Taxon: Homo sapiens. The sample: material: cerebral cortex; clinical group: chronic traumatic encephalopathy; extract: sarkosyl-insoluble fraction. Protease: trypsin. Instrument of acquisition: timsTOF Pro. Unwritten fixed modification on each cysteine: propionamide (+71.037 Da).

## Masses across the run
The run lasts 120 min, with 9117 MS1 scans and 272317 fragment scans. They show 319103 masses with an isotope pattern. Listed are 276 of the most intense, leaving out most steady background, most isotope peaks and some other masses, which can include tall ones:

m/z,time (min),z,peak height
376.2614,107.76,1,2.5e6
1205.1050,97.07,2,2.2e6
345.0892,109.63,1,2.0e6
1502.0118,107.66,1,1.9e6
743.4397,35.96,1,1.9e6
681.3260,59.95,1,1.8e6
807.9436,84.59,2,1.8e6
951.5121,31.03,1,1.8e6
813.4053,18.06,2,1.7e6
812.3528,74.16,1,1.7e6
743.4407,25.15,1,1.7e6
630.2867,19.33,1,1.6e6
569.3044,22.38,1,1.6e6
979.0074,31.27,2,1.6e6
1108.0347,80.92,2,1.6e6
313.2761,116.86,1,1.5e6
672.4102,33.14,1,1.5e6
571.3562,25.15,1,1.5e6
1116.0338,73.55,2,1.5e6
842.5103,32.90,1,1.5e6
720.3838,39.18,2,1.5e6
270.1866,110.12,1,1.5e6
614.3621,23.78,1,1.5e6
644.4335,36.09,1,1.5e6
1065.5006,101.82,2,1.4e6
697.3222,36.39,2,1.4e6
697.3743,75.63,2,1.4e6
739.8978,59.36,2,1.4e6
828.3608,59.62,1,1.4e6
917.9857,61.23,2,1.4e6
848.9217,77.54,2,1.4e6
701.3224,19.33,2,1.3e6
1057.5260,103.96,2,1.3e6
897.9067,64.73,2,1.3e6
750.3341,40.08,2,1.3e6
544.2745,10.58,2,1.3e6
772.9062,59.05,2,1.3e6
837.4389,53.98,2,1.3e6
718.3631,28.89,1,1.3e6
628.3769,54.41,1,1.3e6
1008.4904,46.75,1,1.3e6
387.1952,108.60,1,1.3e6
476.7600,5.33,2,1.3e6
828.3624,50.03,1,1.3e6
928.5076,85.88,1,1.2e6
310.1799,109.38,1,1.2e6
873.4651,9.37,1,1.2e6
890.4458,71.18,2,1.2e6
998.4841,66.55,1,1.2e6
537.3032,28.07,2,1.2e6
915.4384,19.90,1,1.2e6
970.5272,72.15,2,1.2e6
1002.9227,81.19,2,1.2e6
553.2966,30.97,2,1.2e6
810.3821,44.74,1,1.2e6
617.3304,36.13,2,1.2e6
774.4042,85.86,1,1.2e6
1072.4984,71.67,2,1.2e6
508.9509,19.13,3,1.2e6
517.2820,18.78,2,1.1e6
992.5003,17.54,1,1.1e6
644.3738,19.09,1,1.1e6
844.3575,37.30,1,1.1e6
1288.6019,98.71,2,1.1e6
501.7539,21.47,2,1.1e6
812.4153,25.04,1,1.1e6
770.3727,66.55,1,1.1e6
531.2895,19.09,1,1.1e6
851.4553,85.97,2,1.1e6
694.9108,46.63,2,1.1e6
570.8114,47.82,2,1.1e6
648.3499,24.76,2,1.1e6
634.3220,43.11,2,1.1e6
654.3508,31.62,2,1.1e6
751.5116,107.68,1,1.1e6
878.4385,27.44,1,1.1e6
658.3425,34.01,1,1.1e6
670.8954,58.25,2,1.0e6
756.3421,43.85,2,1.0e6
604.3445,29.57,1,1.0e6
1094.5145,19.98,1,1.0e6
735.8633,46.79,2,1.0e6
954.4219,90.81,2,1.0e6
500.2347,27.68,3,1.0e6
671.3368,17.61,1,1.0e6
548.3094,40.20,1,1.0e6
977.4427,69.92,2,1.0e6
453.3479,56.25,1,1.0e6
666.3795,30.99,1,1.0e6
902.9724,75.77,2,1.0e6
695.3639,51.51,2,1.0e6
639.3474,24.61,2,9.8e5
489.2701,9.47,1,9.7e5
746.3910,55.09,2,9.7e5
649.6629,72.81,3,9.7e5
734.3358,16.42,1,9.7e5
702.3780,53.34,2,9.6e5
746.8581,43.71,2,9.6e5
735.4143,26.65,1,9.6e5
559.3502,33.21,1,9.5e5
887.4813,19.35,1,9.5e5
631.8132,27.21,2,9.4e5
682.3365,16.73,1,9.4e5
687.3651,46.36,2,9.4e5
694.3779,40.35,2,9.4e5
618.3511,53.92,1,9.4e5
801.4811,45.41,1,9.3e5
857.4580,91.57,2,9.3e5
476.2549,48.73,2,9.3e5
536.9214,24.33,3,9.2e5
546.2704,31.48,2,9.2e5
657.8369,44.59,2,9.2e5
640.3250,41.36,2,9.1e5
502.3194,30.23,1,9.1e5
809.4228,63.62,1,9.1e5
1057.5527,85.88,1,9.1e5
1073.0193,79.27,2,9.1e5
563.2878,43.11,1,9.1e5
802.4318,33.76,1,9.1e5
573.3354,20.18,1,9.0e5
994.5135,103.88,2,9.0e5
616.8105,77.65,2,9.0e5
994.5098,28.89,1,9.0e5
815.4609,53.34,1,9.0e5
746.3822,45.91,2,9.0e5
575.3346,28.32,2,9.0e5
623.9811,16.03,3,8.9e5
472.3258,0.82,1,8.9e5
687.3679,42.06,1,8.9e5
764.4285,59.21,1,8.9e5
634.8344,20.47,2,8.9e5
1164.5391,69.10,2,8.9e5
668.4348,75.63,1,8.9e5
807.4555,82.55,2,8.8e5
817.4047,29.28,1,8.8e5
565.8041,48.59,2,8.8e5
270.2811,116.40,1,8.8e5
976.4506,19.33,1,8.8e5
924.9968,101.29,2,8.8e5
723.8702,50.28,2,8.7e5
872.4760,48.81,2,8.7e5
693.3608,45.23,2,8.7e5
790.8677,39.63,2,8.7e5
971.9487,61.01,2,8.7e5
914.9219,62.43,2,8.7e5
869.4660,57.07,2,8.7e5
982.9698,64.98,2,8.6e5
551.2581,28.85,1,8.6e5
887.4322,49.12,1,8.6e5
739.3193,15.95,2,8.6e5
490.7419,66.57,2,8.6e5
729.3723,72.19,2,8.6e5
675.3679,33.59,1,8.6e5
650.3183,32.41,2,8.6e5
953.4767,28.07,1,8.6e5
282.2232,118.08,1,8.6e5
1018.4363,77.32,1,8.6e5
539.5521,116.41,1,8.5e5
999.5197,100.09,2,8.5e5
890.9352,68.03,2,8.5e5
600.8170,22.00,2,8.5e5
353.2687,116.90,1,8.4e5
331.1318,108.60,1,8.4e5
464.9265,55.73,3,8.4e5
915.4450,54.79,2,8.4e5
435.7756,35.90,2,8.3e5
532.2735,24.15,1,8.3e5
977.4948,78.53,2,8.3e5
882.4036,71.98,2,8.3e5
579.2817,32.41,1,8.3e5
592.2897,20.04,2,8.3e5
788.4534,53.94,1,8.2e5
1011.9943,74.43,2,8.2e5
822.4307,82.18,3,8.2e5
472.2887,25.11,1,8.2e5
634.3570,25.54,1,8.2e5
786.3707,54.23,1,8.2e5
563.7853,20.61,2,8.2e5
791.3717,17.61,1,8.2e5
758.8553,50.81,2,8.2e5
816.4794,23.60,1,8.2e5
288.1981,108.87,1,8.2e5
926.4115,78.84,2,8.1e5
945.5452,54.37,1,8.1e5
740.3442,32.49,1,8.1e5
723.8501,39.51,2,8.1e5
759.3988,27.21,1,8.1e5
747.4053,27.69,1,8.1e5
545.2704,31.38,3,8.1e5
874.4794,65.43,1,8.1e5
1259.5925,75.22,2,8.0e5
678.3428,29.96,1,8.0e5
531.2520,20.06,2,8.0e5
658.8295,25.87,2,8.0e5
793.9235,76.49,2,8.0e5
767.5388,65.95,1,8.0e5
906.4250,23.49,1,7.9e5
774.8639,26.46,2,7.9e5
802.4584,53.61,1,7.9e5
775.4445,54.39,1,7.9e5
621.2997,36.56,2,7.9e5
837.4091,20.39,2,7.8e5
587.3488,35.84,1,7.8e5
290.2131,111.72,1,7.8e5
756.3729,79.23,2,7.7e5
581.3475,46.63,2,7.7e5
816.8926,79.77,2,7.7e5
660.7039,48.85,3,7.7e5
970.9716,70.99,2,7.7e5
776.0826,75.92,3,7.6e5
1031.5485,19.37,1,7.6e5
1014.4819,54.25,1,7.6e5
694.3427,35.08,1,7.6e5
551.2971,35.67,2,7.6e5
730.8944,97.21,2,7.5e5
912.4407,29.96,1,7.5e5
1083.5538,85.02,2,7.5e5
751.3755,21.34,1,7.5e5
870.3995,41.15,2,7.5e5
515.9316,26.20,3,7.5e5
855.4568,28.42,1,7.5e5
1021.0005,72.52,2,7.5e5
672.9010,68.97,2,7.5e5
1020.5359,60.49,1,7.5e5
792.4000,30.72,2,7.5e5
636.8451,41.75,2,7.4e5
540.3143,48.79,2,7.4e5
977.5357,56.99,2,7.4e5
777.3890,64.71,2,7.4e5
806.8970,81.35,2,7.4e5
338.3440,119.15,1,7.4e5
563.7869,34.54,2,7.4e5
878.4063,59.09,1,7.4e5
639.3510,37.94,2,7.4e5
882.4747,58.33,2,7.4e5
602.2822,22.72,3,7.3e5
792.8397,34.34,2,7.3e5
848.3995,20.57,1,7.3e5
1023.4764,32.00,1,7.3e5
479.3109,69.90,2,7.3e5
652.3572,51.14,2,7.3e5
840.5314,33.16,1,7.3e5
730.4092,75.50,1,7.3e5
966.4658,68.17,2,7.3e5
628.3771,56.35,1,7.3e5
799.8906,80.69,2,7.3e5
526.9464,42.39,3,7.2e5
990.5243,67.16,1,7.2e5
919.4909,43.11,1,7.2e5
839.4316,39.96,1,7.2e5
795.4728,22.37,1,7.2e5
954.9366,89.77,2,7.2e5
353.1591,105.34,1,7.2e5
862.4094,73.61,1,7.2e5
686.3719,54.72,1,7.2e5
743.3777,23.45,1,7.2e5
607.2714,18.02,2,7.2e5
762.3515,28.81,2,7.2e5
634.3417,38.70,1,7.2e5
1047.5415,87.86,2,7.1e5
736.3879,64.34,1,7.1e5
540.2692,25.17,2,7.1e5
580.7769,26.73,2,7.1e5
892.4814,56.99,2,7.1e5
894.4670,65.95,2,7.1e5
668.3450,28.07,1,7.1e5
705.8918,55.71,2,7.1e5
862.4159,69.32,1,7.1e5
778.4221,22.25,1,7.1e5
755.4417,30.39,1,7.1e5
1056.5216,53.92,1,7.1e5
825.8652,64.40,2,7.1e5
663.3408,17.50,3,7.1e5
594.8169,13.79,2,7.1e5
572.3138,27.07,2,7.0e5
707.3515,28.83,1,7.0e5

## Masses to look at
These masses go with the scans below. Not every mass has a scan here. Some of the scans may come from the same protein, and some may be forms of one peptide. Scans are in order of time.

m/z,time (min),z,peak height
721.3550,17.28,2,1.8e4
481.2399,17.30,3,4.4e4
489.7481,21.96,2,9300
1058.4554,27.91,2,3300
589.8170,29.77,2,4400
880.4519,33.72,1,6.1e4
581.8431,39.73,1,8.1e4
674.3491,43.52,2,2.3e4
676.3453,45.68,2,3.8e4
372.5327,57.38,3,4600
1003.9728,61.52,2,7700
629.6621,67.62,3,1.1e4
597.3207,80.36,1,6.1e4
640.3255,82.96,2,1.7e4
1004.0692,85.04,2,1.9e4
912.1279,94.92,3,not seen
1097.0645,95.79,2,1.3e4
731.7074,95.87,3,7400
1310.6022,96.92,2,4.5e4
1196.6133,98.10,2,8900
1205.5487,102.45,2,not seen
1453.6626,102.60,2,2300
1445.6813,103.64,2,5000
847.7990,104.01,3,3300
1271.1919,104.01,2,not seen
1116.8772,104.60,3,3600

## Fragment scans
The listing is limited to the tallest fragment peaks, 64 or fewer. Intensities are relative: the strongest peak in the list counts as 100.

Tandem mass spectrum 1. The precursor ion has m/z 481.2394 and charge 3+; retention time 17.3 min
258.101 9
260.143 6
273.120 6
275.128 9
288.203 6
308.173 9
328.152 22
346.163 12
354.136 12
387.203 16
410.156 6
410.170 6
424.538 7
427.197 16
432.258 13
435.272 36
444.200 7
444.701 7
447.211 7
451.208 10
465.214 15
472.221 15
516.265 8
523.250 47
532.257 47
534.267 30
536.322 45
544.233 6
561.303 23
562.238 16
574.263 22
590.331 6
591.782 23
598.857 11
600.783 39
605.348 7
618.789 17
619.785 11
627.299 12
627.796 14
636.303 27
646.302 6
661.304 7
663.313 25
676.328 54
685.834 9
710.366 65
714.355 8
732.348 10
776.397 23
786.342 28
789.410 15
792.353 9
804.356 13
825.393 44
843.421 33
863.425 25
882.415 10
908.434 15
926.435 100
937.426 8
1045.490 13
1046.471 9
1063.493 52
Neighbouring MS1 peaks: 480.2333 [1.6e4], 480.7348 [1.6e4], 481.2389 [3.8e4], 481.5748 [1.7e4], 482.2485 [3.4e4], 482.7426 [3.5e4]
Fragment ions: 288.203 [y2+ +IR], 435.272 [y3+ +F], 536.322 [y4+ +T], 710.366 [y5+ +C], 825.393 [y6+ +D], 926.435 [y7+ +T], 1063.493 [y8+ +H], 532.257 [y8++], 600.783 [y9++ +H], 636.303 [y10++ +A], 424.538 [y10+++], 685.834 [y11++ +V], 516.265 [b5+], 732.348 [b7+ +TD], 908.434 [y7-H2O+], 1045.490 [y8-H2O+], 1046.471 [y8-NH3+], 523.250 [y8-H2O++], 591.782 [y9-H2O++], 627.299 [y10-H2O++], 627.796 [y10-NH3++], 444.701 [b8-H2O++], 275.128 [int(HH)], 308.173 [int(VAH)], 346.163 [int(AHH)], 447.211 [int(AHHT)]
Top hit: AVAHHTDCTFIR
Match confidence: near certain, 99%
From: 26S proteasome regulatory subunit 8 (PSMC5, P62195)

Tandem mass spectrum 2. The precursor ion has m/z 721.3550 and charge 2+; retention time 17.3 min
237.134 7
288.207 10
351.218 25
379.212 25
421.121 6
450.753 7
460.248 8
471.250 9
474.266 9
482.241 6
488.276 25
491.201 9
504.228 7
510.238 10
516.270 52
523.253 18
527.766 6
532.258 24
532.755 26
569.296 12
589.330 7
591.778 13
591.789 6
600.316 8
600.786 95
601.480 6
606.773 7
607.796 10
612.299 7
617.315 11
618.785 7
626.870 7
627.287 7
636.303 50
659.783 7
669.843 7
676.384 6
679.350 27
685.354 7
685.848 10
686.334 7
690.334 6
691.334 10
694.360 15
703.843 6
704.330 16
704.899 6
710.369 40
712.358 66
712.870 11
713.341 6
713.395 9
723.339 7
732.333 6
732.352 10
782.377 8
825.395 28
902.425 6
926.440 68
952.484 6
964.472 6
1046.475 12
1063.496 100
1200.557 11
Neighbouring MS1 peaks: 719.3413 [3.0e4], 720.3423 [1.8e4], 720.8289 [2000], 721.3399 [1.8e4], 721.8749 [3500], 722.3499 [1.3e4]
The same neutral mass as scan 1, in a different charge state and at about the same time. Recurring here: that scan's y5+, y6+, y7+, y8+, y8++, y9++, y10++ and y11++.
Fragment ions: 288.207 [y2+ +IR], 710.369 [y5+ +CTF], 825.395 [y6+ +D], 926.440 [y7+ +T], 1063.496 [y8+ +H], 532.258 [y8++], 1200.557 [y9+ +H], 600.786 [y9++], 636.303 [y10++ +A], 685.848 [y11++ +V], 379.212 [b4+], 516.270 [b5+ +H], 617.315 [b6+ +T], 732.333 [b7+ +D], 504.228 [b9++ +CT], 1046.475 [y8-NH3+], 523.253 [y8-H2O++], 591.778 [y9-H2O++], 627.287 [y10-H2O++], 351.218 [a4+], 488.276 [a5+], 712.358 [precursor-H2O++], 491.201 [int(HHTD)], 532.755 [y8++ iso1]
Top hit: AVAHHTDCTFIR
Match confidence: near certain, 99%
From: 26S proteasome regulatory subunit 8 (PSMC5, P62195)

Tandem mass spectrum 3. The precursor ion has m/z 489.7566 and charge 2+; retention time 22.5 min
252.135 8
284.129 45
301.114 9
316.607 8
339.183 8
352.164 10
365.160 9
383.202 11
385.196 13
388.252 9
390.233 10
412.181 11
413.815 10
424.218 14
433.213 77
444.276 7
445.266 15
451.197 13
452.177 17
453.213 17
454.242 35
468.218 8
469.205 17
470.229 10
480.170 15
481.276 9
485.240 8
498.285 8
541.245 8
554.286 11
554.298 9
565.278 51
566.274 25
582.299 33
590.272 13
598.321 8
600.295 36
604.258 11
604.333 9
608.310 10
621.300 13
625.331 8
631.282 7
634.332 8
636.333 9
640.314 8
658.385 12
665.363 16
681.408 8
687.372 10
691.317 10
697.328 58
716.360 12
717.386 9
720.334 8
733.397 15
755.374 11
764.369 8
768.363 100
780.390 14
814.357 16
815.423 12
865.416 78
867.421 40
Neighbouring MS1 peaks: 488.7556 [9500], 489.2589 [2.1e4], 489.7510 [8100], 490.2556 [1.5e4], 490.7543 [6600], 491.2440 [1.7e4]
Fragment ions: 454.242 [y5+], 697.328 [y7+ +DQ], 768.363 [y8+ +A], 865.416 [y9+ +P], 433.213 [y9++], 565.278 [y6-NH3+], 301.114 [int(DQG)], 412.181 [int(PADQ)], 469.205 [int(PADQG)]
Top hit: IPADQGIAGH
Match confidence: near certain, 99%
From: cGMP-dependent 3',5'-cyclic phosphodiesterase (PDE2A, O00408)

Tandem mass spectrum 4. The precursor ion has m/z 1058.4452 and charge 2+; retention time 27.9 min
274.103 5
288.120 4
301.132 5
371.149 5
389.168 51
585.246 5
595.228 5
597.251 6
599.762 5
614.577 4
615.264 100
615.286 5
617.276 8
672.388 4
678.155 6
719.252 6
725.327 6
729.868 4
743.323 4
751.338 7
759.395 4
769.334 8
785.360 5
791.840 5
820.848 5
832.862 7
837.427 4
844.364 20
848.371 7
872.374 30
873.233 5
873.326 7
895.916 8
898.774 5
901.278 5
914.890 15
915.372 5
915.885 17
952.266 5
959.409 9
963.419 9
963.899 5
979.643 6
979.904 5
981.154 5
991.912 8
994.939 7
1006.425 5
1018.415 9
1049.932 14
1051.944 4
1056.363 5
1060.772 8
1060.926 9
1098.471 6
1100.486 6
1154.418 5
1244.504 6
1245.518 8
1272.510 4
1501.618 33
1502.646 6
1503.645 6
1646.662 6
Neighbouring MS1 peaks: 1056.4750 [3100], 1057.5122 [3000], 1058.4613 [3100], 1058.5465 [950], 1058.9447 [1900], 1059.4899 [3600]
Fragment ions: 389.168 [y4+], 615.264 [y6+ +PE], 844.364 [y8+ +TQ], 1018.415 [y9+ +C], 1244.504 [y11+ +PE], 914.890 [y16++], 288.120 [b3+ +SAE], 743.323 [b7+], 872.374 [b8+ +E], 1098.471 [b10+ +PE], 1272.510 [b11+ +C], 1501.618 [b13+ +TQ], 963.419 [b17++], 991.912 [b18++ +G], 274.103 [y3-H2O+], 597.251 [y6-H2O+], 1006.425 [y18-NH3++], 725.327 [b7-H2O+], 1049.932 [precursor-NH3++], 1245.518 [y11+ iso1]
Top hit: SAEPSDREPECTQPEPTGD
Match confidence: near certain, 99%
From: TBC1 domain family member 1 (TBC1D1, Q86TI0)

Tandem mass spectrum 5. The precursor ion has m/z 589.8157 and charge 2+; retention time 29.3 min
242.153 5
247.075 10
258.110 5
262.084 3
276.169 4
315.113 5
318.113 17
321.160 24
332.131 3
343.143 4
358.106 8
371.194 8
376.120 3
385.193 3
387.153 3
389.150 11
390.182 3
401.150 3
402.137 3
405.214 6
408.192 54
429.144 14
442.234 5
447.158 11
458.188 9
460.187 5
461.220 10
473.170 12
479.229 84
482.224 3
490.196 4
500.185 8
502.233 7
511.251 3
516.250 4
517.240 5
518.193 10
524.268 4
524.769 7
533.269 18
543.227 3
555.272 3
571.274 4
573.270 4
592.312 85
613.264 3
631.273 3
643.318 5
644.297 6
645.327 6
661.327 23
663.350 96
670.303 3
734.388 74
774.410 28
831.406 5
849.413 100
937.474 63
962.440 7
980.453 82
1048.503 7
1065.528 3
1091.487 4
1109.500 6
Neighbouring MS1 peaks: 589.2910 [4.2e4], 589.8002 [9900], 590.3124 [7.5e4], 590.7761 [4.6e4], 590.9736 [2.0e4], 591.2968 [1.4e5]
Fragment ions: 276.169 [y2+ +TR], 533.269 [y4+ +QE], 661.327 [y5+ +Q], 937.474 [y7+ +YL], 1065.528 [y8+ +Q], 242.153 [b2+ +LQ], 405.214 [b3+ +Y], 774.410 [b6+ +LQQ], 516.250 [y4-NH3+], 643.318 [y5-H2O+], 644.297 [y5-NH3+], 1048.503 [y8-NH3+], 524.268 [y8-H2O++]
Top hit: LQYLQQETR
Match confidence: near certain, 99%
From: cGMP-dependent 3',5'-cyclic phosphodiesterase (PDE2A, O00408)

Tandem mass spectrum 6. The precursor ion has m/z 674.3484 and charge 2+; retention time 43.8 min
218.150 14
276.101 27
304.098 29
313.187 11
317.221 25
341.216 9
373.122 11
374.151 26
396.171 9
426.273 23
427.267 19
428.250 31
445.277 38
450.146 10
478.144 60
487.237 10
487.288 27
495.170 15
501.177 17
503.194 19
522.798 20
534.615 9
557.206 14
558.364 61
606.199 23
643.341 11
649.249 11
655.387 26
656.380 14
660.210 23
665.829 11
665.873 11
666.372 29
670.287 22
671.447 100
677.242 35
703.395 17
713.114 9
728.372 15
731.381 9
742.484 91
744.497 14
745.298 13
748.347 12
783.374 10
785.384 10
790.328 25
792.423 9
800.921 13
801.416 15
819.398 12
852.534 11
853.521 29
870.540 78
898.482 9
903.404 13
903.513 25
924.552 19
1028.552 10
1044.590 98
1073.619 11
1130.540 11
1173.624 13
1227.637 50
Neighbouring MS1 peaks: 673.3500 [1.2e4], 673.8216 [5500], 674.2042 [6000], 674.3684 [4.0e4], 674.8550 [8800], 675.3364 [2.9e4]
Fragment ions: 218.150 [y2+ +AK], 317.221 [y3+ +V], 445.277 [y4+ +Q], 558.364 [y5+ +L], 671.447 [y6+ +L], 742.484 [y7+ +A], 870.540 [y8+ +Q], 1044.590 [y9+ +C], 522.798 [y9++], 1173.624 [y10+ +E], 304.098 [b2+ +CE], 478.144 [b3+ +C], 606.199 [b4+ +Q], 677.242 [b5+ +A], 790.328 [b6+ +L], 903.404 [b7+ +L], 1130.540 [b9+ +QV], 428.250 [y4-NH3+], 853.521 [y8-NH3+], 427.267 [y8-NH3++], 660.210 [b5-NH3+], 276.101 [a2+], 450.146 [a3+], 649.249 [a5+], 665.829 [precursor-NH3++], 313.187 [int(QAL)], 341.216 [int(LQV)], 374.151 [int(CQA)], 426.273 [int(QALL)], 487.237 [int(CQAL)], 503.194 [int(ECQA)]
Top hit: CECQALLQVAK
Match confidence: near certain, 99%
From: cGMP-dependent 3',5'-cyclic phosphodiesterase (PDE2A, O00408)

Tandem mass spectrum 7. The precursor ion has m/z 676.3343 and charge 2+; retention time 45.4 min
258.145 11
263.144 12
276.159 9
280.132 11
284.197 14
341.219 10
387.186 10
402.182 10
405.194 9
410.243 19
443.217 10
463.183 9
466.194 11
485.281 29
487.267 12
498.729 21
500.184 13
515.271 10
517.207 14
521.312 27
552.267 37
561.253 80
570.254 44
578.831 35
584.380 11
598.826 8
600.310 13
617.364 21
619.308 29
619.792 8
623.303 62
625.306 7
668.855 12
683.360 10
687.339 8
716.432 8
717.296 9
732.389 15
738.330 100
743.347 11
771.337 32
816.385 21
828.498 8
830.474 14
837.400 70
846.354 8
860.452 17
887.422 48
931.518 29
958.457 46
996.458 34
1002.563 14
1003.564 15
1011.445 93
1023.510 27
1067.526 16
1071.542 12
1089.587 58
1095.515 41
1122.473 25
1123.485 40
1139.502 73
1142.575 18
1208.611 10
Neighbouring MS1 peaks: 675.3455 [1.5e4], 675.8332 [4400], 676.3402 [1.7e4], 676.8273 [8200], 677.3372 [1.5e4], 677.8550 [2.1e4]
Fragment ions: 276.159 [y2+ +EK], 405.194 [y3+ +E], 552.267 [y4+ +F], 623.303 [y5+ +A], 738.330 [y6+ +D], 837.400 [y7+ +V], 1011.445 [y8+ +C], 1139.502 [y9+ +Q], 570.254 [y9++], 619.792 [y10++ +V], 341.219 [b3+ +LVQ], 515.271 [b4+ +C], 258.145 [y2-H2O+], 387.186 [y3-H2O+], 1122.473 [y9-NH3+], 561.253 [y9-H2O++], 487.267 [a4+], 402.182 [int(VQC)], 463.183 [int(DAFE)], 517.207 [int(QCVD)]
Top hit: LVQCVDAFEEK
Match confidence: near certain, 99%
From: Myosin light chain kinase, smooth muscle (MYLK, Q15746)

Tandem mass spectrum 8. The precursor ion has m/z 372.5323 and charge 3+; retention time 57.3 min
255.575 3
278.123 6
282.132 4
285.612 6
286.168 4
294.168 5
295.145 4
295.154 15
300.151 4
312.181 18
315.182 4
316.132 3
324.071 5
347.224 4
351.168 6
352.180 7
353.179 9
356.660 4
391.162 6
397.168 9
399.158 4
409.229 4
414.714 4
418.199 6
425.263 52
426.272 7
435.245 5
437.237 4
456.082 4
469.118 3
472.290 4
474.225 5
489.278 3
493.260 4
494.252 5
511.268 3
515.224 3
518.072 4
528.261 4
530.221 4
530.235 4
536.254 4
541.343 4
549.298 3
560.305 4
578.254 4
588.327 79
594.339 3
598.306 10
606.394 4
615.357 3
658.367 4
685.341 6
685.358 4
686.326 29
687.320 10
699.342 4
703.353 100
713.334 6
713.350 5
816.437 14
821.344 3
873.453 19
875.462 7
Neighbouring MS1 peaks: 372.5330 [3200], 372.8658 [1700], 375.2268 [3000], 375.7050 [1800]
Fragment ions: 703.353 [y6+], 352.180 [y6++], 816.437 [y7+ +L], 873.453 [y8+ +G], 437.237 [y8++], 300.151 [b3+ +LEG], 685.341 [y6-H2O+], 686.326 [y6-NH3+]
Top hit: LEGLEDALQK
Match confidence: long shot, 35%
From: Keratin, type II cytoskeletal 6B (KRT6B, P04259) (or a close relative), a common contaminant, if the peptide is right

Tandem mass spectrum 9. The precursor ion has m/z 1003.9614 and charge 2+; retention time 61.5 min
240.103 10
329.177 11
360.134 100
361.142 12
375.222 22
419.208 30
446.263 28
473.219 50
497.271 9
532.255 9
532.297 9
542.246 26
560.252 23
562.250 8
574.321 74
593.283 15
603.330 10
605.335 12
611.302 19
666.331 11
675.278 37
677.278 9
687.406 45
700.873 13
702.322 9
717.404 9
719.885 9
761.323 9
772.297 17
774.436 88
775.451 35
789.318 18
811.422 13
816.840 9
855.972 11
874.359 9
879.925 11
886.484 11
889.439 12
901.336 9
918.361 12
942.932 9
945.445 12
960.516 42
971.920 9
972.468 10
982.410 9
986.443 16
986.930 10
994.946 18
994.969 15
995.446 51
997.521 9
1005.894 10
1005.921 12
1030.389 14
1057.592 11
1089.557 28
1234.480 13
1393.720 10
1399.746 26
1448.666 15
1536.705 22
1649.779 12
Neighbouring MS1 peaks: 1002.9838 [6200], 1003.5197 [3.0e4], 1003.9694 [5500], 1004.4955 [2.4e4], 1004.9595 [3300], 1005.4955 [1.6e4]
Fragment ions: 375.222 [y3+ +VEK], 446.263 [y4+ +A], 574.321 [y5+ +Q], 687.406 [y6+ +L], 774.436 [y7+ +S], 960.516 [y8+ +W], 1089.557 [y9+ +E], 360.134 [b3+ +CGQ], 473.219 [b4+ +L], 560.252 [b5+ +S], 675.278 [b6+ +D], 789.318 [b7+ +N], 918.361 [b8+ +E], 879.925 [y15-NH3++], 542.246 [b5-H2O+], 772.297 [b7-NH3+], 901.336 [b8-NH3+], 1030.389 [b9-NH3+], 532.255 [a5+], 761.323 [a7+], 994.946 [precursor-H2O++], 995.446 [precursor-NH3++]
Top hit: CGQLSDNEEWSLQAVEK
Match confidence: near certain, 99%
From: cGMP-dependent 3',5'-cyclic phosphodiesterase (PDE2A, O00408)

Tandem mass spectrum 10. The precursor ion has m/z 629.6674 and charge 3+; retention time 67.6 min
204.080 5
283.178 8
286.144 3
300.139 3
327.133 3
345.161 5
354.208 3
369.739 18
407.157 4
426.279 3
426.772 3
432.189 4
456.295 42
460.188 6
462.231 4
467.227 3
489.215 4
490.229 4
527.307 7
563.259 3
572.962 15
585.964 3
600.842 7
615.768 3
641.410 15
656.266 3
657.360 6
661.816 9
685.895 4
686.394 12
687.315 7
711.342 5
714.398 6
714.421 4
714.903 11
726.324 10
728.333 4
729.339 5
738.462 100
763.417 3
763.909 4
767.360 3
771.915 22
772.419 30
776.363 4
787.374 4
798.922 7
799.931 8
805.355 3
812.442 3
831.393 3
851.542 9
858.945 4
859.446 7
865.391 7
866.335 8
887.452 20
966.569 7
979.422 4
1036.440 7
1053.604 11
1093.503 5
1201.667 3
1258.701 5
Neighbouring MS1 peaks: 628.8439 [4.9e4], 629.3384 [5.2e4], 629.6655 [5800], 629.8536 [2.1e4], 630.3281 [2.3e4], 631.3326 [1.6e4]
Fragment ions: 456.295 [y4+], 641.410 [y6+ +GK], 738.462 [y7+ +P], 369.739 [y7++], 851.542 [y8+ +L], 426.279 [y8++], 966.569 [y9+ +D], 1053.604 [y10+ +S], 527.307 [y10++], 600.842 [y11++ +F], 685.895 [y13++ +LG], 714.398 [y14++ +G], 771.915 [y15++ +N[Deamidated]], 858.945 [y16++ +C], 572.962 [y16+++], 887.452 [y17++ +G], 345.161 [b3+ +LGC], 460.188 [b4+ +N[Deamidated]], 687.315 [b7+ +GLG], 1036.440 [b10+ +FSD], 763.417 [y15-NH3++], 432.189 [a4+], 283.178 [int(PGK)], 407.157 [int(GFSD)], 714.903 [y14++ iso1], 772.419 [y15++ iso1], 859.446 [y16++ iso1]
Top hit: LGCN[Deamidated]GLGFSDLPGKPLAR
Match confidence: near certain, 98%
From: cGMP-dependent 3',5'-cyclic phosphodiesterase (PDE2A, O00408)

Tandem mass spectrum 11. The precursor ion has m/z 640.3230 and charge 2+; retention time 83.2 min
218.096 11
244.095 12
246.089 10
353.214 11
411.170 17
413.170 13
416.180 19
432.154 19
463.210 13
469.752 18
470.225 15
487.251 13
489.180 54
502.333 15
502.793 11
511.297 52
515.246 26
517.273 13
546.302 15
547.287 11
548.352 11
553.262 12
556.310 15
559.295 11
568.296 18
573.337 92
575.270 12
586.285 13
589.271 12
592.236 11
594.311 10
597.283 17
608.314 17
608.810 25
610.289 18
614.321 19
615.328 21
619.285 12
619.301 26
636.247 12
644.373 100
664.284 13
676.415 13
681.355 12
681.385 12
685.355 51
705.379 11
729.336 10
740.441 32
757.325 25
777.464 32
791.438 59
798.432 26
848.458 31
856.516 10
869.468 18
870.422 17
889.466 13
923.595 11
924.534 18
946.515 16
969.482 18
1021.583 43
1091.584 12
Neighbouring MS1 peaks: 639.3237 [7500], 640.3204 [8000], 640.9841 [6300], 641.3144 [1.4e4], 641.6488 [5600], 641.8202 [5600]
Fragment ions: 411.170 [y3+ +CAF], 416.180 [b4+], 515.246 [b5+ +V], 614.321 [b6+ +V], 685.355 [b7+ +A], 798.432 [b8+ +L], 869.468 [b9+ +A], 597.283 [b6-NH3+], 487.251 [a5+]
Top hit: ATDQVVALACAF
Match confidence: very likely, 85%
From: cGMP-dependent 3',5'-cyclic phosphodiesterase (PDE2A, O00408)

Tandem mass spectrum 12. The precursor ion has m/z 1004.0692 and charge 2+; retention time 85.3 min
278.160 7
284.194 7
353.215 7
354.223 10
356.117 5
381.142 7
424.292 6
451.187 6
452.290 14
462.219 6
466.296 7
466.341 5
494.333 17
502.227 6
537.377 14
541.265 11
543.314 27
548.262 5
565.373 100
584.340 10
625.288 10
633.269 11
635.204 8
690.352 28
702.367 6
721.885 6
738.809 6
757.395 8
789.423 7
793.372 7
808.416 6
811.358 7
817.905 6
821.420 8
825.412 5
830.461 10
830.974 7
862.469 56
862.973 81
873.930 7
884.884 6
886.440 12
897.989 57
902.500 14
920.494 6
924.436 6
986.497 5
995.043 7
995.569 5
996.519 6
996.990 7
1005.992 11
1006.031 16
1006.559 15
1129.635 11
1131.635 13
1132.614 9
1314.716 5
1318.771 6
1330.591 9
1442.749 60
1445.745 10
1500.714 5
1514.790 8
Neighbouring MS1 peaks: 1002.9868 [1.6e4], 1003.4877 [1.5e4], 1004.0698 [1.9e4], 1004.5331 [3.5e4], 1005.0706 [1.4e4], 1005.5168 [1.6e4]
Fragment ions: 543.314 [y5+], 690.352 [y6+ +M[Oxidation]], 789.423 [y7+ +V], 902.500 [y8+ +L], 1129.635 [y10+ +QV], 1442.749 [y13+ +PDT], 721.885 [y13++], 757.395 [y14++ +A], 862.469 [y16++ +PL], 897.989 [y17++ +A], 284.194 [b3+ +LVA], 494.333 [b5+ +PL], 565.373 [b6+ +A], 1006.559 [b10+], 466.341 [a5+], 537.377 [a6+], 995.043 [precursor-H2O++], 995.569 [precursor-NH3++], 541.265 [int(PDTQV)], 862.973 [y16++ iso1]
Top hit: LVAPLAPDTQVLVM[Oxidation]PLADK
Match confidence: near certain, 99%
From: cGMP-dependent 3',5'-cyclic phosphodiesterase (PDE2A, O00408)

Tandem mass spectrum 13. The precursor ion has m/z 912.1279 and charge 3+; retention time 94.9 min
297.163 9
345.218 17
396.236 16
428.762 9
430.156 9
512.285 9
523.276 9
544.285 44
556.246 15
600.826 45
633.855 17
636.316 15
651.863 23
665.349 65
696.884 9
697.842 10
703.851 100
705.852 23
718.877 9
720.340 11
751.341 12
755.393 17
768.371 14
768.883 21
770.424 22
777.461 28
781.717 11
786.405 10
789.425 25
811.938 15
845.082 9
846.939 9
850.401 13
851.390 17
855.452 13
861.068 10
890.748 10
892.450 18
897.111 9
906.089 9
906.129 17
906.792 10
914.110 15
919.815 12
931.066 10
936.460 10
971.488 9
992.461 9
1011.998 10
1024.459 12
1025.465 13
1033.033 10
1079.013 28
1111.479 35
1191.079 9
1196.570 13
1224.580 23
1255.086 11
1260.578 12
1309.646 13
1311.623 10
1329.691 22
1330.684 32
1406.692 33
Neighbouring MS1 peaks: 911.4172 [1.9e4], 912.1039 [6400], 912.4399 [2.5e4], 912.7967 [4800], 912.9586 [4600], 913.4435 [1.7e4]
Fragment ions: 636.316 [y5+], 751.341 [y6+ +D], 850.401 [y7+ +V], 1024.459 [y8+ +C], 1111.479 [y9+ +S], 556.246 [y9++], 1224.580 [y10+ +L], 718.877 [y12++ +LV], 845.082 [y23+++], 705.852 [b14++], 755.393 [b15++ +V], 811.938 [b16++ +L], 855.452 [b17++ +S], 846.939 [b17-NH3++], 1025.465 [y8+ iso1]
Top hit: ISN[Deamidated]GGLEEGKPVDLVLSCVDNFEAR via the M+1 peak
Match confidence: very likely, 90%
From: Ubiquitin-like modifier-activating enzyme 5 (UBA5, Q9GZZ9)

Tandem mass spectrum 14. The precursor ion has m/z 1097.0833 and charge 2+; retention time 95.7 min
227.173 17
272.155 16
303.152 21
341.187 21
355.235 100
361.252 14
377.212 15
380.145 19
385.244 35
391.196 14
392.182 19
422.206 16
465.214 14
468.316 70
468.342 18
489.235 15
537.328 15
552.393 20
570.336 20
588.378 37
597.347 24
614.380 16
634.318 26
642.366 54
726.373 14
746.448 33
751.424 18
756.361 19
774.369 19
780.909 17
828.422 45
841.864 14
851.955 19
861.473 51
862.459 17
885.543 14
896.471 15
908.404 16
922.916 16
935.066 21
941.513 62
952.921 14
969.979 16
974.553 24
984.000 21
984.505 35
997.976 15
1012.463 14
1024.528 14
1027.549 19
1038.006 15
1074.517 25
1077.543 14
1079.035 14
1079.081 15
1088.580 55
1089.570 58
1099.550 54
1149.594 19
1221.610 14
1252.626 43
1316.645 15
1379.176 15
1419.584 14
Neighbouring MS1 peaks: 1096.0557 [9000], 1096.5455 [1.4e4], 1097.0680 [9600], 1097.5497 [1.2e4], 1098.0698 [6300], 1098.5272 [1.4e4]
Fragment ions: 588.378 [y5+], 746.448 [y7+ +AS], 861.473 [y8+ +D], 974.553 [y9+ +L], 1089.570 [y10+ +D], 1252.626 [y11+ +Y], 984.000 [y17++], 227.173 [b2+ +IL], 355.235 [b3+ +Q], 468.316 [b4+ +L], 642.366 [b5+ +C], 828.422 [b7+ +GE], 941.513 [b8+ +L], 1088.580 [precursor-NH3++], 392.182 [int(LYD)], 984.505 [y17++ iso1]
Top hit: ILQLCGELYDLDASSLQLK
Match confidence: near certain, 99%
From: cGMP-dependent 3',5'-cyclic phosphodiesterase (PDE2A, O00408)

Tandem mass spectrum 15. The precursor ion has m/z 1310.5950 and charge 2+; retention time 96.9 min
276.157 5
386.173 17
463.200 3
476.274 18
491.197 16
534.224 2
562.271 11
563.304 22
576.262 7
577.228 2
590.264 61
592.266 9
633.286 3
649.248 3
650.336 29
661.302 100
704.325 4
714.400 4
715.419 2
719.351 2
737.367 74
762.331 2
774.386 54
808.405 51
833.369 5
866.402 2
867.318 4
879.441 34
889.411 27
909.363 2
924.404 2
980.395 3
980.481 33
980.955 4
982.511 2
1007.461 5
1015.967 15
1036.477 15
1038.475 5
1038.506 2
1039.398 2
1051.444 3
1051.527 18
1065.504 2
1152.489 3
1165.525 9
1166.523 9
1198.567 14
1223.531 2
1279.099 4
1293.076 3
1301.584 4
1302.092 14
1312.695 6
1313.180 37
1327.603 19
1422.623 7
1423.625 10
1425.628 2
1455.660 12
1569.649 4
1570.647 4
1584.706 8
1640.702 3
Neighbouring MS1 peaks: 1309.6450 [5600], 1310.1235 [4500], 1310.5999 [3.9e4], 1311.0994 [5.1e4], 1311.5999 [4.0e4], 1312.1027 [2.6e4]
Fragment ions: 909.363 [y7+], 924.404 [b8+], 1165.525 [b20++], 534.224 [y4-H2O+], 1422.623 [b13-H2O+], 1423.625 [b13-NH3+], 1301.584 [precursor-NH3++], 1302.092 [precursor-NH3++ iso1]
Top hit: EFFSQGDLEKAMGNRPMEMMDR via the M+1 peak
Match confidence: toss-up, 55%
From: cGMP-dependent 3',5'-cyclic phosphodiesterase (PDE2A, O00408), if the peptide is right

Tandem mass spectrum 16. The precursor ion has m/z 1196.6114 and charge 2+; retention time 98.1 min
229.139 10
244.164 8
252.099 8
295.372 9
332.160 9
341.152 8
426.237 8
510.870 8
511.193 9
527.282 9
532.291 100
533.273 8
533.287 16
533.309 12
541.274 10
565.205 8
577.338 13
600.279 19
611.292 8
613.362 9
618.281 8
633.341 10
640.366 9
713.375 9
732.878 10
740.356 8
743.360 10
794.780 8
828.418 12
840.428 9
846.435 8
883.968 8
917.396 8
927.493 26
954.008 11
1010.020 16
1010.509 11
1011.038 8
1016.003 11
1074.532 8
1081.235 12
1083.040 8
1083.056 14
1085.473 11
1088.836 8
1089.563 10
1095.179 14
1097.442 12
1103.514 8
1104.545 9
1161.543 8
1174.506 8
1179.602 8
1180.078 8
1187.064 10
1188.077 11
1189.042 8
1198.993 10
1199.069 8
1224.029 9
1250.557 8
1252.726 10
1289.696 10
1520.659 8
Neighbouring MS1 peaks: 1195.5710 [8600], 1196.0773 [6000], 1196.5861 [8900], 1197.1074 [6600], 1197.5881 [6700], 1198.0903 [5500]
Fragment ions: 1289.696 [y11+], 1083.040 [y19++], 743.360 [b7+], 917.396 [b8+ +C], 1103.514 [b10+ +SV], 1250.557 [b11+ +F], 1074.532 [y19-NH3++], 1085.473 [b10-H2O+], 1188.077 [precursor-NH3++]
Top hit: NLSN[Deamidated]AEICSVFLLDQNELVAK
Match confidence: long shot, 15%
Also possible: N[Deamidated]LSNAEICSVFLLDQNELVAK [long shot, 15%]
Positional isomers that this scan does not fully resolve.
From: cGMP-dependent 3',5'-cyclic phosphodiesterase (PDE2A, O00408), if the peptide is right

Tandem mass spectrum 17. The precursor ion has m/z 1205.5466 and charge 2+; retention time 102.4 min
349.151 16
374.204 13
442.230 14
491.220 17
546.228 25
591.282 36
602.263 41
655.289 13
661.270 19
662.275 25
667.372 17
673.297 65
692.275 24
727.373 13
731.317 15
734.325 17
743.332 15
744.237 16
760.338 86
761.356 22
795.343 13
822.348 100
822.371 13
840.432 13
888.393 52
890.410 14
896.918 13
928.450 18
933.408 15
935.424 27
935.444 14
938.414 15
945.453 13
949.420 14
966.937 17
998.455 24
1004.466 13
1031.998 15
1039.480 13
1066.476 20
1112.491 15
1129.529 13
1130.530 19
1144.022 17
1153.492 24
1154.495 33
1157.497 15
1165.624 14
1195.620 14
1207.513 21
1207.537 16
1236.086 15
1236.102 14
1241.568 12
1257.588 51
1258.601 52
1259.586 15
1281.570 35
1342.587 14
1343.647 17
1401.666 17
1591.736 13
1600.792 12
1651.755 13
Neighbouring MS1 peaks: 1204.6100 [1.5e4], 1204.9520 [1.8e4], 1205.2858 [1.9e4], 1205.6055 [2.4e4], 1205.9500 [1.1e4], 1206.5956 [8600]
Fragment ions: 349.151 [y3+ +QAM], 591.282 [y5+ +EL], 822.348 [y7+ +GC], 935.424 [y8+ +L], 1066.476 [y9+ +M], 1153.492 [y10+ +S], 1281.570 [y11+ +Q], 661.270 [b6+], 760.338 [b7+ +V], 888.393 [b8+ +Q], 1129.529 [b10+ +QL], 1257.588 [b11+ +Q], 998.455 [b9-H2O+], 1112.491 [b10-NH3+], 442.230 [int(ELQA)], 1154.495 [y10+ iso1], 1258.601 [b11+ iso1]
Top hit: DLTSEDVQQLQSMLGCELQAM
Match confidence: near certain, 99%
From: cGMP-dependent 3',5'-cyclic phosphodiesterase (PDE2A, O00408)

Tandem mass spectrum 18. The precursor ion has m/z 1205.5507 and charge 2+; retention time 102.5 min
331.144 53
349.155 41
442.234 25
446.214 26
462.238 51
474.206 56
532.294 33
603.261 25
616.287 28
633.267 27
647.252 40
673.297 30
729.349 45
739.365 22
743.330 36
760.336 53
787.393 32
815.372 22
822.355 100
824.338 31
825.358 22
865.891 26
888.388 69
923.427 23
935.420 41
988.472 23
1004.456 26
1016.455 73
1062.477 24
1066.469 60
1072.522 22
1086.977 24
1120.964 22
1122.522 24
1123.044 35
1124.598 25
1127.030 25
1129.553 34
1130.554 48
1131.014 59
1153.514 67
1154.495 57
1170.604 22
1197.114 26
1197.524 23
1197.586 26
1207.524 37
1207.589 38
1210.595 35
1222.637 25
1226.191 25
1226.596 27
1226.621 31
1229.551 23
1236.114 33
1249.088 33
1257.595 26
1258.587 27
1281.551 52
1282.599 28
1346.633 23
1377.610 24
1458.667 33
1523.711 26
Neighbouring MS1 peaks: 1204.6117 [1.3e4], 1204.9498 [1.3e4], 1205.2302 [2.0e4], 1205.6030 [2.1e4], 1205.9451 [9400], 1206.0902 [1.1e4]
Same precursor as scan 17 and at about the same time. Shared peaks include scan 17's b10+, b11+, y3+, y7+, y8+, y9+, y10+ and y11+.
Fragment ions: 349.155 [y3+ +QAM], 462.238 [y4+ +L], 822.355 [y7+ +GCE], 935.420 [y8+ +L], 1066.469 [y9+ +M], 1153.514 [y10+ +S], 1281.551 [y11+ +Q], 760.336 [b7+], 888.388 [b8+ +Q], 1016.455 [b9+ +Q], 1129.553 [b10+ +L], 1257.595 [b11+ +Q], 331.144 [y3-H2O+], 1377.610 [y12-NH3+], 1458.667 [b13-NH3+]
Top hit: DLTSEDVQQLQSMLGCELQAM
Match confidence: near certain, 99%
From: cGMP-dependent 3',5'-cyclic phosphodiesterase (PDE2A, O00408)

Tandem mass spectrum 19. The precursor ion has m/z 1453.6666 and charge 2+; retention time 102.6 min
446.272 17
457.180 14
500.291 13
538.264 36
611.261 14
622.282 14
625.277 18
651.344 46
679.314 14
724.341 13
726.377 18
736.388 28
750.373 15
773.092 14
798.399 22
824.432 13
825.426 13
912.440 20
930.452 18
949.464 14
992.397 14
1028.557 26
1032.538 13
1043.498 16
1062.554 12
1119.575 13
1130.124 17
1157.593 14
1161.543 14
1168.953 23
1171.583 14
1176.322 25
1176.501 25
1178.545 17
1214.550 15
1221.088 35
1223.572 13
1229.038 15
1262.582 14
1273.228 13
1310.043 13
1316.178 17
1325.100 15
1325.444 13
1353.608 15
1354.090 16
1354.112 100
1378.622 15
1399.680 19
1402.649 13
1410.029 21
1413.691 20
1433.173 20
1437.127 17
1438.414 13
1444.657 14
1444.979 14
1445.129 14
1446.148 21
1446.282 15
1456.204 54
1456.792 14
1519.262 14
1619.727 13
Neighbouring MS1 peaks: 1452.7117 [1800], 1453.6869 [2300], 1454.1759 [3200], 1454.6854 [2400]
Fragment ions: 538.264 [y4+], 651.344 [y5+ +I], 798.399 [y6+ +F], 912.440 [y7+ +N], 1043.498 [y8+ +M], 1399.680 [y11+ +LQD], 1353.608 [y23++], 992.397 [b9+], 1176.501 [b11+ +AI], 949.464 [y16-NH3++], 1444.657 [precursor-H2O++], 1445.129 [precursor-NH3++]
Top hit: SLPEDDTSM[Oxidation]AILSMLQDMNFINNYK
Match confidence: very likely, 85%
From: cGMP-dependent 3',5'-cyclic phosphodiesterase (PDE2A, O00408)

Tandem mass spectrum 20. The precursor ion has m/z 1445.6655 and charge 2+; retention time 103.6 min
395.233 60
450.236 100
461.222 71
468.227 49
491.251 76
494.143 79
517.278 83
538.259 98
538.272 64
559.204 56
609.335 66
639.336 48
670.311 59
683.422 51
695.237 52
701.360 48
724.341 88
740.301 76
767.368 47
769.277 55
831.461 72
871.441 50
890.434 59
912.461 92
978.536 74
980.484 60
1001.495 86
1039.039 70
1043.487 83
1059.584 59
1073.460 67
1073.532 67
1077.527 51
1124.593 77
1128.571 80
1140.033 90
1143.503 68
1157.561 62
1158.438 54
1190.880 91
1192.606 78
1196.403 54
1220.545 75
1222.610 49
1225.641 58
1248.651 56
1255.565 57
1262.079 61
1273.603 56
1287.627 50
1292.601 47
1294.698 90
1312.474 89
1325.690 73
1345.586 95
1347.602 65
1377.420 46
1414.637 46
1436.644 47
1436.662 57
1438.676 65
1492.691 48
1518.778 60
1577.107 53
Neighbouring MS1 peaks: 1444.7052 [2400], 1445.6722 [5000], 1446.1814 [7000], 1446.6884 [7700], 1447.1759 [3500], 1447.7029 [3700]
Against scan 19, the neutral mass is about 16.00 Da lighter. Recurring here: scan 19's y4+, y7+ and y8+. Shifted by that mass, divided by the ion's charge: that scan's y23++ to 1345.586.
Fragment ions: 538.259 [y4+], 912.461 [y7+ +NFI], 1043.487 [y8+ +M], 1345.586 [y23++], 1273.603 [b12+], 740.301 [b7-H2O+], 1255.565 [b12-H2O+], 1436.662 [precursor-H2O++]
Top hit: SLPEDDTSMAILSMLQDMNFINNYK
Match confidence: toss-up, 60%
From: cGMP-dependent 3',5'-cyclic phosphodiesterase (PDE2A, O00408), if the peptide is right

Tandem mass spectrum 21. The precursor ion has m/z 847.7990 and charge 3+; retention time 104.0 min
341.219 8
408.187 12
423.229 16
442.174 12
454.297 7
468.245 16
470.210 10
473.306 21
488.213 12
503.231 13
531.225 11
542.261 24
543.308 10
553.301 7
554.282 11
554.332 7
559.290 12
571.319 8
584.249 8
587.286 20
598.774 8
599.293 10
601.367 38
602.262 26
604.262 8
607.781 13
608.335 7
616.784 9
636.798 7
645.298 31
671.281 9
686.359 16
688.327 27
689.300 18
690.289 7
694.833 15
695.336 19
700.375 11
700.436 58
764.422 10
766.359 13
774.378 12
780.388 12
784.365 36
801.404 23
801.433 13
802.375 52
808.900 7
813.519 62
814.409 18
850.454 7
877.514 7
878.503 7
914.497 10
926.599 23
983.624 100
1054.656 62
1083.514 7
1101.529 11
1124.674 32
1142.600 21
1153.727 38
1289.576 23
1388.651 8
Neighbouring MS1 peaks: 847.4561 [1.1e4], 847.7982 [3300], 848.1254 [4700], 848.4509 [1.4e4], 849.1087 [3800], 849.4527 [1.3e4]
Fragment ions: 473.306 [y4+], 601.367 [y5+ +Q], 700.436 [y6+ +V], 813.519 [y7+ +L], 926.599 [y8+ +I], 983.624 [y9+ +G], 1054.656 [y10+ +A], 1153.727 [y11+ +V], 531.225 [b5+], 602.262 [b6+ +A], 689.300 [b7+ +S], 802.375 [b8+ +L], 1101.529 [b11+ +PTT], 1289.576 [b13+ +MG], 1388.651 [b14+ +V], 442.174 [b4-H2O+], 584.249 [b6-H2O+], 671.281 [b7-H2O+], 784.365 [b8-H2O+], 1083.514 [b11-H2O+], 503.231 [a5+], 774.378 [a8+], 341.219 [int(LVQ)], 488.213 [int(PTTMG)], 587.286 [int(PTTMGV)]
Top hit: EGVCAASLPTTMGVVAGILVQNVLK
Match confidence: near certain, 99%
From: Ubiquitin-like modifier-activating enzyme 5 (UBA5, Q9GZZ9)

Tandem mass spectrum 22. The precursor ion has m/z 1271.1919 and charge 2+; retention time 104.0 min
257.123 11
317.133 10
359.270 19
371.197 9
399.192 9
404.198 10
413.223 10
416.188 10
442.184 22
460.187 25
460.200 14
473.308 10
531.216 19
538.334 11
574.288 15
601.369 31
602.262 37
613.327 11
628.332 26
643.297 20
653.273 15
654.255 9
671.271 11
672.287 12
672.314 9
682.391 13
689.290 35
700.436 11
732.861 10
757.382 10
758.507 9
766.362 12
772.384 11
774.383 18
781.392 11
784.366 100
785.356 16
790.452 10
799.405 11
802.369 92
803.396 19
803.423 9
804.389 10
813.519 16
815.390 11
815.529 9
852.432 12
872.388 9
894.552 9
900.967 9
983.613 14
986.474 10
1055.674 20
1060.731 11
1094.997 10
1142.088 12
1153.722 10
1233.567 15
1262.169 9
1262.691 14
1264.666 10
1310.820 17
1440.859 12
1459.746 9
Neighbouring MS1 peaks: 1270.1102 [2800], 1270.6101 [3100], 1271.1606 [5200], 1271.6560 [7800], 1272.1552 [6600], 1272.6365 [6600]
Same neutral mass as scan 21, at another charge and at about the same time. The peaks in common include scan 21's b7+, b8+, y4+, y5+, y6+, y7+, y9+ and y11+.
Fragment ions: 359.270 [y3+ +VLK], 473.308 [y4+ +N], 601.369 [y5+ +Q], 700.436 [y6+ +V], 813.519 [y7+ +L], 983.613 [y9+ +GI], 1153.722 [y11+ +VA], 1440.859 [y14+ +MGV], 460.187 [b4+], 531.216 [b5+ +A], 602.262 [b6+ +A], 689.290 [b7+ +S], 802.369 [b8+ +L], 442.184 [b4-H2O+], 671.271 [b7-H2O+], 784.366 [b8-H2O+], 774.383 [a8+], 1262.169 [precursor-H2O++], 1262.691 [precursor-NH3++]
Top hit: EGVCAASLPTTMGVVAGILVQNVLK
Match confidence: near certain, 99%
From: Ubiquitin-like modifier-activating enzyme 5 (UBA5, Q9GZZ9)

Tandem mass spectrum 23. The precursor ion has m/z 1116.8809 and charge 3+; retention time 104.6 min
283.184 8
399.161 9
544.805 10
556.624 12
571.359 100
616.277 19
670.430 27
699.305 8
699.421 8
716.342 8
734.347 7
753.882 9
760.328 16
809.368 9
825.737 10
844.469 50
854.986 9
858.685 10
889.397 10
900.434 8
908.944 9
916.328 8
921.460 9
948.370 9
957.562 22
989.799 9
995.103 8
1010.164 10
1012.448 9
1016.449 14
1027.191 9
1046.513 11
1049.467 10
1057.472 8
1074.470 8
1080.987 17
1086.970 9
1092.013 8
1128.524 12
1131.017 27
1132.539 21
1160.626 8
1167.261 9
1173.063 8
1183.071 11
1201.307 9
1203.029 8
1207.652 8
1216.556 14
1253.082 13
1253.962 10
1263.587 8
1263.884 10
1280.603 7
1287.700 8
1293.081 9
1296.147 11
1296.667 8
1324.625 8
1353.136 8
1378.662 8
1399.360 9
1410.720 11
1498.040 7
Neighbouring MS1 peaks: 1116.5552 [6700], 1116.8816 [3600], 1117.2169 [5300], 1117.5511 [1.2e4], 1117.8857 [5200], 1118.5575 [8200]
Relative to scan 18, the neutral mass is about 938.53 Da heavier. Recurring here: scan 18's b7+ and b9+. Moved by the same mass: that scan's y3+ to 1287.700 (y11+ here).
Fragment ions: 571.359 [y5+], 670.430 [y6+ +V], 844.469 [y7+ +C], 957.562 [y8+ +L], 544.805 [y9++ +M], 1287.700 [y11+ +QA], 1046.513 [y18++], 760.328 [b7+], 1016.449 [b9+ +QQ]
Top hit: DLTSEDVQQLQSMLGCELQAMLCVPVISR
Match confidence: very likely, 90%
From: cGMP-dependent 3',5'-cyclic phosphodiesterase (PDE2A, O00408)

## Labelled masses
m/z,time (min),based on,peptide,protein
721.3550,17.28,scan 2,AVAHHTDCTFIR,PSMC5
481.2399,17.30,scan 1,AVAHHTDCTFIR,PSMC5
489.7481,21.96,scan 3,IPADQGIAGH,PDE2A
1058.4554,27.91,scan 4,SAEPSDREPECTQPEPTGD,TBC1D1
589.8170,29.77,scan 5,LQYLQQETR,PDE2A
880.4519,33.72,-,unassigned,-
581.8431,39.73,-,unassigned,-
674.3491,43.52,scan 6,CECQALLQVAK,PDE2A
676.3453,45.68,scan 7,LVQCVDAFEEK,MYLK
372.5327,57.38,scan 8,LEGLEDALQK (only a guess),"KRT6B (or a close relative), a contaminant, if the peptide is right"
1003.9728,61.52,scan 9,CGQLSDNEEWSLQAVEK,PDE2A
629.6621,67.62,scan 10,LGCN[Deamidated]GLGFSDLPGKPLAR,PDE2A
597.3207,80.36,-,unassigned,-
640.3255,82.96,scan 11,ATDQVVALACAF,PDE2A
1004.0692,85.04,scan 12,LVAPLAPDTQVLVM[Oxidation]PLADK,PDE2A
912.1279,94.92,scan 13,ISN[Deamidated]GGLEEGKPVDLVLSCVDNFEAR via the M+1 peak,UBA5
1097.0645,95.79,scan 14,ILQLCGELYDLDASSLQLK,PDE2A
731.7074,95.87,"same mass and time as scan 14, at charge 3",ILQLCGELYDLDASSLQLK,PDE2A
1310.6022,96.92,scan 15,EFFSQGDLEKAMGNRPMEMMDR via the M+1 peak (uncertain),"PDE2A, if the peptide is right"
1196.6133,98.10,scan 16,NLSN[Deamidated]AEICSVFLLDQNELVAK (only a guess),"PDE2A, if the peptide is right"
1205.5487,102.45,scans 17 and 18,DLTSEDVQQLQSMLGCELQAM,PDE2A
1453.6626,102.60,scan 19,SLPEDDTSM[Oxidation]AILSMLQDMNFINNYK,PDE2A
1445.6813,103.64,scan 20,SLPEDDTSMAILSMLQDMNFINNYK (uncertain),"PDE2A, if the peptide is right"
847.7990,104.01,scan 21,EGVCAASLPTTMGVVAGILVQNVLK,UBA5
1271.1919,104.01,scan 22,EGVCAASLPTTMGVVAGILVQNVLK,UBA5
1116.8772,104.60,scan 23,DLTSEDVQQLQSMLGCELQAMLCVPVISR,PDE2A

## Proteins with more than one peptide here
- Scans 3, 5, 6, 9, 10, 11, 12, 14, 17, 18, 19 and 23: 11 peptides of cGMP-dependent 3',5'-cyclic phosphodiesterase (PDE2A, O00408). These scans cover residues 117-153, 166-182, 230-248, 250-258, 310-350, 391-401, 459-468 and 609-633 of its 941 residues. Scans 15, 16 and 20 may belong here too.
- Scans 13, 21 and 22: 2 peptides of Ubiquitin-like modifier-activating enzyme 5 (UBA5, Q9GZZ9). These scans cover residues 164-188 and 247-271 of its 404 residues.